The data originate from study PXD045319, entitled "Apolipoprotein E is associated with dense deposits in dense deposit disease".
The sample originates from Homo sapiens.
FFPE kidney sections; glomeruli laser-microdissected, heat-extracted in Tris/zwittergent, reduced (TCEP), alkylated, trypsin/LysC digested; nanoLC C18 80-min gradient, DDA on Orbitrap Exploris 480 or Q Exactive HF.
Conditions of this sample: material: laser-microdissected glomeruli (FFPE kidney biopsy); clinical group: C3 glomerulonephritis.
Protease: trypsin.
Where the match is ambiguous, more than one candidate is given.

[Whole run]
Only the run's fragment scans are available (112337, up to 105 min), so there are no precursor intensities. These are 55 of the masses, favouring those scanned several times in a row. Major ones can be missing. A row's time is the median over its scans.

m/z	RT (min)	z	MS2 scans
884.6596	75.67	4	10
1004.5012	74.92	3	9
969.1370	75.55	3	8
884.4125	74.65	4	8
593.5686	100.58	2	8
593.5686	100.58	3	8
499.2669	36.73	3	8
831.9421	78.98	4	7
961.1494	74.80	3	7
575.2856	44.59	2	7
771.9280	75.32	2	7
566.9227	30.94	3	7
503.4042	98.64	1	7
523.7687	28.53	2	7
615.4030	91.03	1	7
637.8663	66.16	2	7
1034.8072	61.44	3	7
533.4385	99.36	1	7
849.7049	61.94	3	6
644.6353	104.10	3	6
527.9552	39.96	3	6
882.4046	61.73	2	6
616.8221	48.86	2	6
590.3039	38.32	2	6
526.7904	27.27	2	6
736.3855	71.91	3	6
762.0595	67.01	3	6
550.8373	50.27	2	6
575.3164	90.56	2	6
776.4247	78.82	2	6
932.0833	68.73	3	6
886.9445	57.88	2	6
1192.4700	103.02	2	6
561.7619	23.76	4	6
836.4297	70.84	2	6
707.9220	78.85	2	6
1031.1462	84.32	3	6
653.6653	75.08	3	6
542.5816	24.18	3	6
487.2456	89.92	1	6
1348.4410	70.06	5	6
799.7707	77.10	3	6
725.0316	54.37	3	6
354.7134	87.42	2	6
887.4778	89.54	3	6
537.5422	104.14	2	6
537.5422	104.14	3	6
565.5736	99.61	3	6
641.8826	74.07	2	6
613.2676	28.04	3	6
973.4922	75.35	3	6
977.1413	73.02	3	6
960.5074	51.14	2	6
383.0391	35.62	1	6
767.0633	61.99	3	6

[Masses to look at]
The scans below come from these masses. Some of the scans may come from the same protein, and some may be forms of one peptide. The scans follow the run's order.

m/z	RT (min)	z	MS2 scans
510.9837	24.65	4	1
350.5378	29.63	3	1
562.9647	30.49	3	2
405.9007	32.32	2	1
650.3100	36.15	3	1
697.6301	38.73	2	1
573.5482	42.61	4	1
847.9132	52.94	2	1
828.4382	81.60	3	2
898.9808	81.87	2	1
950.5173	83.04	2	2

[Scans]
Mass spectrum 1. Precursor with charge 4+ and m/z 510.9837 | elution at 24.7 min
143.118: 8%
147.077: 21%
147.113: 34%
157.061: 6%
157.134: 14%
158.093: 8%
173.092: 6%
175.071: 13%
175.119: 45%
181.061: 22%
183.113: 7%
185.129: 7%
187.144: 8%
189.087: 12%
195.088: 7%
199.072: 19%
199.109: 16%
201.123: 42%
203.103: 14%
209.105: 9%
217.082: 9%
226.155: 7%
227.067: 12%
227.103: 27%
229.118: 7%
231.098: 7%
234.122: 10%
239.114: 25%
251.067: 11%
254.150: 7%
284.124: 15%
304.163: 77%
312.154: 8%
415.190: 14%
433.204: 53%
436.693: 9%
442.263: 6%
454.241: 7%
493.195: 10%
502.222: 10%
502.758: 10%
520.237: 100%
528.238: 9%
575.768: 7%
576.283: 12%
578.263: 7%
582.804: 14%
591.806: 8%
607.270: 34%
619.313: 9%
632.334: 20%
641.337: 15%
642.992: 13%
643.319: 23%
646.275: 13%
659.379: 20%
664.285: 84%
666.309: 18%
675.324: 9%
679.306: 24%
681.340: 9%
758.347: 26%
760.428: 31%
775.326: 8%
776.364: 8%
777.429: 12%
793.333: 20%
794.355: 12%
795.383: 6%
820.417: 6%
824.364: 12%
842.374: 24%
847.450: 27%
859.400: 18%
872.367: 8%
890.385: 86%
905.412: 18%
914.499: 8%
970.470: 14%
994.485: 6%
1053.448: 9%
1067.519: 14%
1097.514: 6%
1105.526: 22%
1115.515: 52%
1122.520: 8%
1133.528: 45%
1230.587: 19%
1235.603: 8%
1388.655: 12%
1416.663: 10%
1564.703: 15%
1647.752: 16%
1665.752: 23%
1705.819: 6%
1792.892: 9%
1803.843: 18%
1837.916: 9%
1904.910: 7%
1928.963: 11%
Peak annotations: 175.119 = y1 +R, 304.163 = y2 +E, 433.204 = y3 +E, 520.237 = y4 +S, 607.270 = y5 +S, 664.285 = y6 +G, 793.333 = y7 +E, 890.385 = y8 +P, 1053.448 = y9 +Y, 528.238 = y13+++, 158.093 = y1-NH3, 415.190 = y3-H2O, 502.222 = y4-H2O, 646.275 = y6-H2O, 775.326 = y7-H2O, 872.367 = y8-H2O, 436.693 = y8-H2O++, 1564.703 = y13-H2O, 1665.752 = y14-H2O, 227.067 = b2-H2O, 578.263 = b5-H2O, 679.306 = b6-H2O, 970.470 = b8-H2O, 1133.528 = b9-H2O, 1230.587 = b10-H2O, 217.082 = a2, 147.077 = int. SS-CO, 157.061 = int. SS-H2O, 175.071 = int. SS, 199.109 = int. PE-CO, 201.123 = int. DI-CO, 227.103 = int. PE, 229.118 = int. DI, 239.114 = int. TH, 284.124 = int. PEG
Match: EDITHTYKYPEGSSEER
Conf.: confident
Next best: nothing close
From: Protein-glutamine gamma-glutamyltransferase 2 (TGM2, P21980)

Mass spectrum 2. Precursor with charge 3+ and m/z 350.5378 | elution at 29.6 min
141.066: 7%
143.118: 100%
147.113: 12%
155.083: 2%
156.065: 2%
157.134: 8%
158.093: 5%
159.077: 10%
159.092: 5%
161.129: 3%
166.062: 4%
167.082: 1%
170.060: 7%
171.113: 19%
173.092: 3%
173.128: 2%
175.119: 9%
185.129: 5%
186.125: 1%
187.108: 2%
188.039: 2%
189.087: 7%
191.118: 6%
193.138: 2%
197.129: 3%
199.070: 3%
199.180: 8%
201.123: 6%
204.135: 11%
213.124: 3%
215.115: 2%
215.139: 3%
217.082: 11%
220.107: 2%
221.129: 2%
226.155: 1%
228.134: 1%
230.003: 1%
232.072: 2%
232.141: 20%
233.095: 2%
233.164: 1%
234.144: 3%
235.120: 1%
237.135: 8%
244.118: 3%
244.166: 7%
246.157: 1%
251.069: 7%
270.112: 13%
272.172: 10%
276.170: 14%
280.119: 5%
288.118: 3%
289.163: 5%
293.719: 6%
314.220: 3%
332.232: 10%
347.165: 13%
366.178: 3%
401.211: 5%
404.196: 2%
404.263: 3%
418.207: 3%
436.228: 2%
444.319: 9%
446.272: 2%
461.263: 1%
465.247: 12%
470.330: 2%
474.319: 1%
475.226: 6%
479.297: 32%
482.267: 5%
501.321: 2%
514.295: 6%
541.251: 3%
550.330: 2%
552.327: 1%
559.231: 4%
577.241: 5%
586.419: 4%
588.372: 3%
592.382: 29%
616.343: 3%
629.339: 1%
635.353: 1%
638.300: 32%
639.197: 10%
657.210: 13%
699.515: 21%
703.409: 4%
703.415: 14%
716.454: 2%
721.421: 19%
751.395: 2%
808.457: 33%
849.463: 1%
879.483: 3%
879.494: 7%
Peak annotations: 147.113 = y1 +K, 204.135 = y2 +G, 332.232 = y3 +K, 479.297 = y4 +F, 592.382 = y5 +I, 721.421 = y6 +E, 808.457 = y7 +S, 879.494 = y8 +A, 171.113 = b2 +AV, 186.125 = y2-H2O, 187.108 = y2-NH3, 314.220 = y3-H2O, 703.415 = y6-H2O, 143.118 = a2, 288.118 = int. ASE
Match: AVASEIFKGK
Conf.: confident
Next best: nothing close
From: Unconventional myosin-Ic (MYO1C, O00159)
Another precursor seems to contribute: VHIDIGADGR/3 at m/z 351.52, with 175.119 = y1, 232.141 = y2, 237.135 = b2, 347.165 = y3, 418.207 = y4, 465.247 = b4, 475.226 = y5, 635.353 = b6

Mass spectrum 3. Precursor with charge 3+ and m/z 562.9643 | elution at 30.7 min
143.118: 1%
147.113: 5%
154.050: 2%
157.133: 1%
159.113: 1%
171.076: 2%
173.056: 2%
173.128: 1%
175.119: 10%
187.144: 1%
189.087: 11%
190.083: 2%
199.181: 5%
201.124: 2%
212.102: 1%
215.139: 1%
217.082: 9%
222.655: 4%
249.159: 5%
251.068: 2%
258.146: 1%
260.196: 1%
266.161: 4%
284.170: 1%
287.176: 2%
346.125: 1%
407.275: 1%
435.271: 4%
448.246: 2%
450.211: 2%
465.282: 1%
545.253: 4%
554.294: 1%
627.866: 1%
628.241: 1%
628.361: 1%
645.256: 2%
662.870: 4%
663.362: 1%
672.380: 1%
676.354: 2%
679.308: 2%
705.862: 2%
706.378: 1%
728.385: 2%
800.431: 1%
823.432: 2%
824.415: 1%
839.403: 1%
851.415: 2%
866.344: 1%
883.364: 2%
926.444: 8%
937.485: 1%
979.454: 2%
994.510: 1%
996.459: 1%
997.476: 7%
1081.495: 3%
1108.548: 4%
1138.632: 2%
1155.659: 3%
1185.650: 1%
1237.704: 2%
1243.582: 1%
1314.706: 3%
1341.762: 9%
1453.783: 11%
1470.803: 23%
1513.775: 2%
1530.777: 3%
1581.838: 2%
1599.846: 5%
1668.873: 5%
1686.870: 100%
Peak annotations: 175.119 = y1 +R, 222.655 = y3++ +IR, 287.176 = y4++ +E, 1155.659 = y9, 627.866 = y10++ +V, 1341.762 = y11 +S, 1470.803 = y12 +E, 1599.846 = y13 +E, 800.431 = y13++, 217.082 = b2 +SE, 346.125 = b3 +E, 1243.582 = b11, 1138.632 = y9-NH3, 1237.704 = y10-NH3, 662.870 = y11-NH3++, 1453.783 = y12-NH3, 1581.838 = y13-H2O, 189.087 = a2, 1686.870 = p
Match: SEESVSRLPEEIRR
Conf.: confident
Next best: nothing close
From: Cytoskeleton-associated protein 4 (CKAP4, Q07065)

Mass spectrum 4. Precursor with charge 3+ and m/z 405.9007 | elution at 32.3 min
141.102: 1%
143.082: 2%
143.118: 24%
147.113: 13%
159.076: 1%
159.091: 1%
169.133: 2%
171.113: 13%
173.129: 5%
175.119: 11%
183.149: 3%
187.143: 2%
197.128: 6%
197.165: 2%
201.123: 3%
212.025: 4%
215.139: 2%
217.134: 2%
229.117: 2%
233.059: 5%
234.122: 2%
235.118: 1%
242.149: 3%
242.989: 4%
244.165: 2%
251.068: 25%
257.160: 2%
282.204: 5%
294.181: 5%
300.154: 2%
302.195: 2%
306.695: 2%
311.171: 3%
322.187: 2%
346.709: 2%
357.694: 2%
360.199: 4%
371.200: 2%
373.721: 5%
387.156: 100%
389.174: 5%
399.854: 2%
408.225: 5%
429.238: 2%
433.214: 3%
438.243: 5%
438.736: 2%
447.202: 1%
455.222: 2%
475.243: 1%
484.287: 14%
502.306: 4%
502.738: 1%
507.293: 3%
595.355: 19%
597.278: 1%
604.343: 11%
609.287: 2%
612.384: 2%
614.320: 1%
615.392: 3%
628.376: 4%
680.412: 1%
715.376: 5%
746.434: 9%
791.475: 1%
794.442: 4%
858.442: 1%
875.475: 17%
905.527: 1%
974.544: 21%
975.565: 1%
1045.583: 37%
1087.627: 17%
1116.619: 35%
Peak annotations: 175.119 = y1 +R, 360.199 = y3 +GQ, 502.306 = y4 +K(me), 615.392 = y5 +L, 746.434 = y6 +M, 373.721 = y6++, 875.475 = y7 +E, 438.243 = y7++, 974.544 = y8 +V, 1045.583 = y9 +A, 1116.619 = y10 +A, 171.113 = b2 +VA, 242.149 = b3 +A, 858.442 = y7-NH3, 429.238 = y7-H2O++, 143.118 = a2, 300.154 = int. AVE
Match: VAAVEMLK(me)GQR
Conf.: probable
Next best: nothing close
From: Unconventional myosin-Id (MYO1D, O94832)

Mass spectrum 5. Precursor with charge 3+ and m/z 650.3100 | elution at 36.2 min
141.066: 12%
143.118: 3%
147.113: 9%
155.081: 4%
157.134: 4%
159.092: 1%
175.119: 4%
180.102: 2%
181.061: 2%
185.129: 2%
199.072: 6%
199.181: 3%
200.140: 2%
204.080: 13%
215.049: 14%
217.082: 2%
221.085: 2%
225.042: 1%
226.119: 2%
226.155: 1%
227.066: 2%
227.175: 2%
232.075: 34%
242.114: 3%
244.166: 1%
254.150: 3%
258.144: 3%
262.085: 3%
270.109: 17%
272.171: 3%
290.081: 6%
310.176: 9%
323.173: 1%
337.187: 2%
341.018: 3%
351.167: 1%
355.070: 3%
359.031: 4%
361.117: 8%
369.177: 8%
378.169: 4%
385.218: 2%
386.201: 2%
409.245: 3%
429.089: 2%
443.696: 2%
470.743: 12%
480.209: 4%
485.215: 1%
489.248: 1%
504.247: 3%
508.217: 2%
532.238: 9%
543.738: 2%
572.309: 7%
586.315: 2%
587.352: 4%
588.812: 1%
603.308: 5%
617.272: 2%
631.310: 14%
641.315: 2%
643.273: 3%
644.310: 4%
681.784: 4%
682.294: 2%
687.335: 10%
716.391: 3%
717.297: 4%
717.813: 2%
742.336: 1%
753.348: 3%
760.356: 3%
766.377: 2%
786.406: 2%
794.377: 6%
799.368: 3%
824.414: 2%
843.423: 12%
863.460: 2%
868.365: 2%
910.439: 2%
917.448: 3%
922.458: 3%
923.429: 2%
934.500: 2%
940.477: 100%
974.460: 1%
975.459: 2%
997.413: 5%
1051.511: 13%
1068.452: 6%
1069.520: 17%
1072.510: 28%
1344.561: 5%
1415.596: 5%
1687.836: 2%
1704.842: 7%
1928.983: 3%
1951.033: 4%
Peak annotations: 147.113 = y1 +K, 587.352 = y5, 716.391 = y6 +E, 863.460 = y7 +F, 934.500 = y8 +A, 644.310 = y11++ +HSE, 824.414 = y14++ +GFR, 1704.842 = y15 +G, 910.439 = y16++ +D, 443.696 = b8++, 508.217 = b9++ +E, 543.738 = b10++ +A, 617.272 = b11++ +F, 681.784 = b12++ +E, 717.297 = b13++ +A, 258.144 = y2-NH3, 385.218 = y3-H2O, 386.201 = y3-NH3, 1687.836 = y15-NH3, 227.066 = b2-H2O, 868.365 = b8-H2O, 997.413 = b9-H2O, 1068.452 = b10-H2O, 1344.561 = b12-H2O, 1415.596 = b13-H2O, 217.082 = a2
Match: EDGGFRHSEAFEALQQK
Conf.: confident
Next best: nothing close
From: Cytoskeleton-associated protein 4 (CKAP4, Q07065)
Another precursor seems to contribute: AC(cam)EPGVDYVYK/2 at m/z 650.80, with 232.075 = b2, 310.176 = y2, 361.117 = b3, 409.245 = y3, 572.309 = y4, 687.335 = y5, 786.406 = y6, 843.423 = y7, 940.477 = y8, 1069.520 = y9

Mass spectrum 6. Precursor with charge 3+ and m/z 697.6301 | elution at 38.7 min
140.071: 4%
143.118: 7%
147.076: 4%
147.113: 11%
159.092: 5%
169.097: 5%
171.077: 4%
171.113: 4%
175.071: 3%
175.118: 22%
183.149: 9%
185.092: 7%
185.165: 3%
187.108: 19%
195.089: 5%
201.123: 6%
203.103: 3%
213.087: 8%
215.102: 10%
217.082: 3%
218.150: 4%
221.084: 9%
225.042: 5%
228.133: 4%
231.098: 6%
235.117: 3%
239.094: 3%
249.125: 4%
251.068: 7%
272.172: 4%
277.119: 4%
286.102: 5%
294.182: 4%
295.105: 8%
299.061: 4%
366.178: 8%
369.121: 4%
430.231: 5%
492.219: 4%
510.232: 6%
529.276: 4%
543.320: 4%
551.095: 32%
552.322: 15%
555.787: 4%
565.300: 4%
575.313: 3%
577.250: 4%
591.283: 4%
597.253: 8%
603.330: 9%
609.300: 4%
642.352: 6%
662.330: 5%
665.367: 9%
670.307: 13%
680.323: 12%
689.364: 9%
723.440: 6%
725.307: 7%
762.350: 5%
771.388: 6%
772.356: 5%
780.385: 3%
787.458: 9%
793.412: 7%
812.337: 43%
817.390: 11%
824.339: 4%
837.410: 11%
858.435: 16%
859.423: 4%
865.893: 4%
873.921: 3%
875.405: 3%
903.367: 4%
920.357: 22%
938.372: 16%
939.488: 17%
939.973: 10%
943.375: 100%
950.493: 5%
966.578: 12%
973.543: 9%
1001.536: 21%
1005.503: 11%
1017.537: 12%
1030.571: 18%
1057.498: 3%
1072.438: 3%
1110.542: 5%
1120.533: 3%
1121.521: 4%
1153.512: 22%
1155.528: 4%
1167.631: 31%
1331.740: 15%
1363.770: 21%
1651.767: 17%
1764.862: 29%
Peak annotations: 175.118 = y1 +R, 597.253 = y4 +C(cam)FD, 725.307 = y5 +Q, 812.337 = y6 +S, 943.375 = y7 +M, 1153.512 = y9 +PI, 577.250 = y9++, 231.098 = b2 +ET, 824.339 = b7, 938.372 = b8 +N, 213.087 = b2-H2O, 920.357 = b8-H2O, 203.103 = a2
Match: ETMC(cam)SSKNPIMSQC(cam)FDR
Conf.: confident
Next best: nothing close
From: Unconventional myosin-Ic (MYO1C, O00159)

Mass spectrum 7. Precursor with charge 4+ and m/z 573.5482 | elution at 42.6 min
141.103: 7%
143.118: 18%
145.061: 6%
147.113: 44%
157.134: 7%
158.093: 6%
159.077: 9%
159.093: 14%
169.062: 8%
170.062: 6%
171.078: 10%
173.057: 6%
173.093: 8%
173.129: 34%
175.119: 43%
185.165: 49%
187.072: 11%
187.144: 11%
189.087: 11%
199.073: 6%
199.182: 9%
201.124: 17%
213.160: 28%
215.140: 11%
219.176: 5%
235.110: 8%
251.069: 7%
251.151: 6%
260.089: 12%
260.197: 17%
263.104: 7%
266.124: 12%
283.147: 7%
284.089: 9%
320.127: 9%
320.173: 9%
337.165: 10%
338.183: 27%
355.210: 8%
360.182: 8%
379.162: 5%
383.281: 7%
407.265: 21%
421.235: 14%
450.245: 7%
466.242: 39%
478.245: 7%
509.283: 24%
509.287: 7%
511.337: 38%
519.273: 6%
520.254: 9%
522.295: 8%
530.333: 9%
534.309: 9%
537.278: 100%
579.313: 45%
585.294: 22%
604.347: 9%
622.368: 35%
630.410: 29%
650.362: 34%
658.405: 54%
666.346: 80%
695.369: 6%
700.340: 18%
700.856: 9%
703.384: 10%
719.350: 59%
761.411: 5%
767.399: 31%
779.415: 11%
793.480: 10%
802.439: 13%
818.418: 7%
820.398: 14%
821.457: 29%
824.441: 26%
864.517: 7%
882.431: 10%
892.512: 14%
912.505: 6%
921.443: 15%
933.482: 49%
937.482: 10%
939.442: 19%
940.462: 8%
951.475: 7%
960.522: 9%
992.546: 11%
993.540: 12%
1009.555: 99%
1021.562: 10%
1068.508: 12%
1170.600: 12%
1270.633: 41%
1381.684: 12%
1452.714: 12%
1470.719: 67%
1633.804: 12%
Peak annotations: 175.119 = y1 +R, 421.235 = y8++, 912.505 = y9 +A, 1009.555 = y10 +P, 585.294 = y11++ +C(cam), 1270.633 = y12 +T, 700.340 = y13++ +E, 1470.719 = y14 +A, 1633.804 = y15 +Y, 383.281 = b3 +RLL, 511.337 = b4 +Q, 658.405 = b5 +F, 821.457 = b6 +Y, 892.512 = b7 +A, 1021.562 = b8 +E, 158.093 = y1-NH3, 824.441 = y8-NH3, 992.546 = y10-NH3, 1381.684 = y13-H2O, 1452.714 = y14-H2O, 630.410 = a5, 864.517 = a7
Match: RLLQFYAETC(cam)PAPERGGAVR
Conf.: confident
Next best: nothing close
From: Unconventional myosin-Ic (MYO1C, O00159)

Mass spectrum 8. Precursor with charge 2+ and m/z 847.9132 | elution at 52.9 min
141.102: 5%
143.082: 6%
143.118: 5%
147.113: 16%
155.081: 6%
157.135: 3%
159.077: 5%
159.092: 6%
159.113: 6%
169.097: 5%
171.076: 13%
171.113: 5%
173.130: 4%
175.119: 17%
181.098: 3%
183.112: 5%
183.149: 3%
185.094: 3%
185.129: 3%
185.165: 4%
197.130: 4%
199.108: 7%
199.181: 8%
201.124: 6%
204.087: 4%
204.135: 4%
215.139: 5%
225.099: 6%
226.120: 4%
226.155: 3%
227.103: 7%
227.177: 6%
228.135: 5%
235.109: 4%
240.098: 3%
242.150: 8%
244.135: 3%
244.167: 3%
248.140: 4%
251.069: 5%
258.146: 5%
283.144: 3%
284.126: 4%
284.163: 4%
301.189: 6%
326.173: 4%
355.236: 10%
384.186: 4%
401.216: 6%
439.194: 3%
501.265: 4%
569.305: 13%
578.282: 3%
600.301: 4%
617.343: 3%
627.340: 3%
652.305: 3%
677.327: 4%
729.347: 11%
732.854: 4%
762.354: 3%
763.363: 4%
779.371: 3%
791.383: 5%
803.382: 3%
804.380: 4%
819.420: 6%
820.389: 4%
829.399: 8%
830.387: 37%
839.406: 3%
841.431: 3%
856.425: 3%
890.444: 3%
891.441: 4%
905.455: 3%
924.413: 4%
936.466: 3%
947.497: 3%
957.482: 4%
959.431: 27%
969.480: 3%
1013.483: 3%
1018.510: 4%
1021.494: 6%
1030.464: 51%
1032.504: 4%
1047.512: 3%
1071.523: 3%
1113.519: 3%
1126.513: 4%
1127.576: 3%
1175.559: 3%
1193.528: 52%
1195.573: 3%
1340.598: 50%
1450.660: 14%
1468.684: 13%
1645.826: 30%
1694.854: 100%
Peak annotations: 175.119 = y1 +R, 401.216 = y3 +PE, 569.305 = y5 +PA, 729.347 = y6 +C(cam), 830.387 = y7 +T, 959.431 = y8 +E, 1030.464 = y9 +A, 1193.528 = y10 +Y, 1340.598 = y11 +F, 791.383 = y13++ +LQ, 227.177 = b2 +LL, 355.236 = b3 +Q, 1126.513 = b9, 384.186 = y3-NH3, 1450.660 = y12-H2O, 199.181 = a2, 839.406 = p-NH3++
Match: LLQFYAETC(cam)PAPER
Conf.: confident
Next best: nothing close
From: Unconventional myosin-Ic (MYO1C, O00159)

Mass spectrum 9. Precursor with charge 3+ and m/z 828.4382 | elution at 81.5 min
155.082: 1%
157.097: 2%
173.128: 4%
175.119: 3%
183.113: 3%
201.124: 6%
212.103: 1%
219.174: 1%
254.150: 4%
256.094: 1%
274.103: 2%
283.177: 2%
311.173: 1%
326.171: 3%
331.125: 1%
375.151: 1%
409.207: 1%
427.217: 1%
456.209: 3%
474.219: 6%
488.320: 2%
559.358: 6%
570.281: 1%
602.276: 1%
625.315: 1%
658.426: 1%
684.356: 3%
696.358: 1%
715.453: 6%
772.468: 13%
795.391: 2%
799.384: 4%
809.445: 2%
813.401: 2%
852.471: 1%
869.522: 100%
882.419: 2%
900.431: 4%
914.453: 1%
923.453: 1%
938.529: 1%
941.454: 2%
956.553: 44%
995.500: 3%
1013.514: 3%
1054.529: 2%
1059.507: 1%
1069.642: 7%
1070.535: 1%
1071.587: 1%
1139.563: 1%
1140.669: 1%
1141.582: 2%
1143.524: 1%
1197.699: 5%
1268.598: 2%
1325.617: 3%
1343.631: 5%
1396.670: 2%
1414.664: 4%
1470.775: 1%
Peak annotations: 175.119 = y1 +R, 488.320 = y4 +SLL, 559.358 = y5 +A, 658.426 = y6 +V, 715.453 = y7 +G, 772.468 = y8 +G, 869.522 = y9 +P, 956.553 = y10 +S, 1069.642 = y11 +L, 1140.669 = y12 +A, 1197.699 = y13 +G, 201.124 = b2 +VT, 474.219 = b5 +ASD, 684.356 = b7 +PL, 799.384 = b8 +D, 900.431 = b9 +T, 1013.514 = b10 +L, 1070.535 = b11 +G, 1343.631 = b14 +SEG, 1414.664 = b15 +A, 183.113 = b2-H2O, 254.150 = b3-H2O, 456.209 = b5-H2O, 882.419 = b9-H2O, 995.500 = b10-H2O, 1139.563 = b12-H2O, 1268.598 = b13-H2O, 1325.617 = b14-H2O, 1396.670 = b15-H2O, 173.128 = a2, 155.082 = int. PG, 157.097 = int. GV, 212.103 = int. PGG, 256.094 = int. ASD-H2O, 274.103 = int. ASD, 311.173 = int. PGGV, 326.171 = int. DPL, 331.125 = int. GSEG, 375.151 = int. TASD, 427.217 = int. PLDT
Match: VTASDPLDTLGSEGALSPGGVASLLR
Conf.: confident
Next best: nothing close
From: Complement C4-B (C4B, P0C0L5) (or a close relative)

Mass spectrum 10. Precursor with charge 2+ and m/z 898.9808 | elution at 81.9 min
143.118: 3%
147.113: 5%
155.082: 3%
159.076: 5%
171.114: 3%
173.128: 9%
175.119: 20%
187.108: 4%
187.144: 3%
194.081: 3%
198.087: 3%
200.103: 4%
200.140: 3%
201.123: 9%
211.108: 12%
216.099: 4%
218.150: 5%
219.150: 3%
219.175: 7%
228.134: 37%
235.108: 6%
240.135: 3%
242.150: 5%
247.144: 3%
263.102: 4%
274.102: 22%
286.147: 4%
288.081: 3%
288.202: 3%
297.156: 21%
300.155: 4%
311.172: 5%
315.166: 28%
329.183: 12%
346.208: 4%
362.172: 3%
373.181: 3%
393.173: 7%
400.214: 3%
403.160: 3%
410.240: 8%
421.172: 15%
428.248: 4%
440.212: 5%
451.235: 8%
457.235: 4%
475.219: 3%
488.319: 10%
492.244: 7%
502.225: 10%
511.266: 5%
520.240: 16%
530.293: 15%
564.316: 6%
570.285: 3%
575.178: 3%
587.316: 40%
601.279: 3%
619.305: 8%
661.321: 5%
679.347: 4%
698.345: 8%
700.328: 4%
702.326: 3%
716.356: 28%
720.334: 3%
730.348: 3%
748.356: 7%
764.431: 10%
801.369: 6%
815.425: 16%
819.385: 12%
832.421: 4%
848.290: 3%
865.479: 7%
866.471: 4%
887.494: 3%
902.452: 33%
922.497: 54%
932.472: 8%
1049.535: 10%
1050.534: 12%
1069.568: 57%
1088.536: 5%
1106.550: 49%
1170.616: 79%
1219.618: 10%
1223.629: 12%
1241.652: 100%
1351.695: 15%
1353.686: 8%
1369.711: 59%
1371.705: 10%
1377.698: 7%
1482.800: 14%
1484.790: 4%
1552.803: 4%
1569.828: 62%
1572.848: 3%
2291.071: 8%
Peak annotations: 175.119 = y1 +R, 288.202 = y2 +L, 488.319 = y4 +SI, 764.431 = y6 +FE, 865.479 = y7 +T, 922.497 = y8 +G, 1069.568 = y9 +F, 1170.616 = y10 +T, 1241.652 = y11 +A, 1369.711 = y12 +Q, 1482.800 = y13 +L, 1569.828 = y14 +S, 228.134 = b2 +VQ, 315.166 = b3 +S, 428.248 = b4 +L, 1351.695 = y12-H2O, 1552.803 = y14-NH3, 211.108 = b2-NH3, 297.156 = b3-H2O, 410.240 = b4-H2O, 200.140 = a2, 173.128 = int. SL-CO, 198.087 = int. QS-H2O, 200.103 = int. QA, 201.123 = int. SL, 216.099 = int. QS, 242.150 = int. LQ, 311.172 = int. QSL-H2O, 329.183 = int. QSL
Match: VQSLQATFGTFESILR
Conf.: confident
Next best: nothing close
From: Cytoskeleton-associated protein 4 (CKAP4, Q07065)
Another precursor seems to contribute: SADFVVEAIGDDVGTLGFSVEGPSQAK/3 at m/z 899.11, with 147.113 = y1, 159.076 = b2, 218.150 = y2, 274.102 = b3, 346.208 = y3, 421.172 = b4, 520.240 = b5, 530.293 = y5, 587.316 = y6, 619.305 = b6, 716.356 = y7, 748.356 = b7, 815.425 = y8, 819.385 = b8, 902.452 = y9, 932.472 = b9, 1106.550 = y11, 1377.698 = y14

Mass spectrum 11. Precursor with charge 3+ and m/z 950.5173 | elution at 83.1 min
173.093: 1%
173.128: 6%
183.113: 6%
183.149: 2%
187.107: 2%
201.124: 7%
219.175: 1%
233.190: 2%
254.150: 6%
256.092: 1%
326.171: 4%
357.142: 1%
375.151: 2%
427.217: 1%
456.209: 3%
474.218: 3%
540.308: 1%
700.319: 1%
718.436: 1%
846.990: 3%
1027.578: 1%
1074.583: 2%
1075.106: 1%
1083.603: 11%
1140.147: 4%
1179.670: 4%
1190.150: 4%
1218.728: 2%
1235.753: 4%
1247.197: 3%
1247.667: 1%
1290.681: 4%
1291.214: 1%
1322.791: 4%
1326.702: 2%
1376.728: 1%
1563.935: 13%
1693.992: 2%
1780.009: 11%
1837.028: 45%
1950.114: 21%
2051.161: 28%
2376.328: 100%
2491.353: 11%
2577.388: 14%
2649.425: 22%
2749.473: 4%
Compared with scan 9, this peptide measures about 366.24 Da heavier. Shared peaks include that scan's b2 and b5. Moved by the same mass: scan 9's y9 to 1235.753 (y12 here), y10 to 1322.791 (y13 here), y13 to 1563.935 (y16 here).
Peak annotations: 1235.753 = y12, 1322.791 = y13 +S, 718.436 = y14++ +L, 1563.935 = y16 +GA, 846.990 = y17++ +E, 1780.009 = y18 +S, 1837.028 = y19 +G, 1950.114 = y20 +L, 2051.161 = y21 +T, 1083.603 = y22++ +D, 1140.147 = y23++ +L, 2376.328 = y24 +P, 2491.353 = y25 +D, 2649.425 = y27 +AS, 201.124 = b2 +VT, 474.218 = b5 +ASD, 1218.728 = y12-NH3, 1179.670 = y24-H2O++, 183.113 = b2-H2O, 254.150 = b3-H2O, 456.209 = b5-H2O, 173.128 = a2, 173.093 = int. TA, 326.171 = int. DPL, 375.151 = int. TASD, 427.217 = int. PLDT
Match: VTASDPLDTLGSEGALSPGGVASLLRLPR
Conf.: confident
Next best: nothing close
From: Complement C4-B (C4B, P0C0L5) (or a close relative)

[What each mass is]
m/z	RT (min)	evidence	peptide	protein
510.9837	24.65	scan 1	EDITHTYKYPEGSSEER	TGM2
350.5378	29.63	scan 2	AVASEIFKGK	MYO1C
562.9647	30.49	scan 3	SEESVSRLPEEIRR	CKAP4
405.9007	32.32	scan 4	VAAVEMLK(me)GQR	MYO1D
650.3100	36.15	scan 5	EDGGFRHSEAFEALQQK	CKAP4
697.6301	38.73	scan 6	ETMC(cam)SSKNPIMSQC(cam)FDR	MYO1C
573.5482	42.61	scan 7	RLLQFYAETC(cam)PAPERGGAVR	MYO1C
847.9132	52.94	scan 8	LLQFYAETC(cam)PAPER	MYO1C
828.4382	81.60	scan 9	VTASDPLDTLGSEGALSPGGVASLLR	C4B (or a close relative)
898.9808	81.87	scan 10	VQSLQATFGTFESILR	CKAP4
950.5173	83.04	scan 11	VTASDPLDTLGSEGALSPGGVASLLRLPR	C4B (or a close relative)

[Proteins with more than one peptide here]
- Scans 2, 6, 7 and 8: 4 peptides of Unconventional myosin-Ic (MYO1C, O00159). These scans cover residues 152-171, 572-588 and 875-884 of its 1063 residues.
- Scans 3, 5 and 10: 3 peptides of Cytoskeleton-associated protein 4 (CKAP4, Q07065). These scans cover residues 162-177, 359-372 and 389-405 of its 602 residues.
- Scans 9 and 11: 2 peptides of Complement C4-B (C4B, P0C0L5). These scans cover residues 980-1008 of its 1744 residues. Each could also come from a close relative.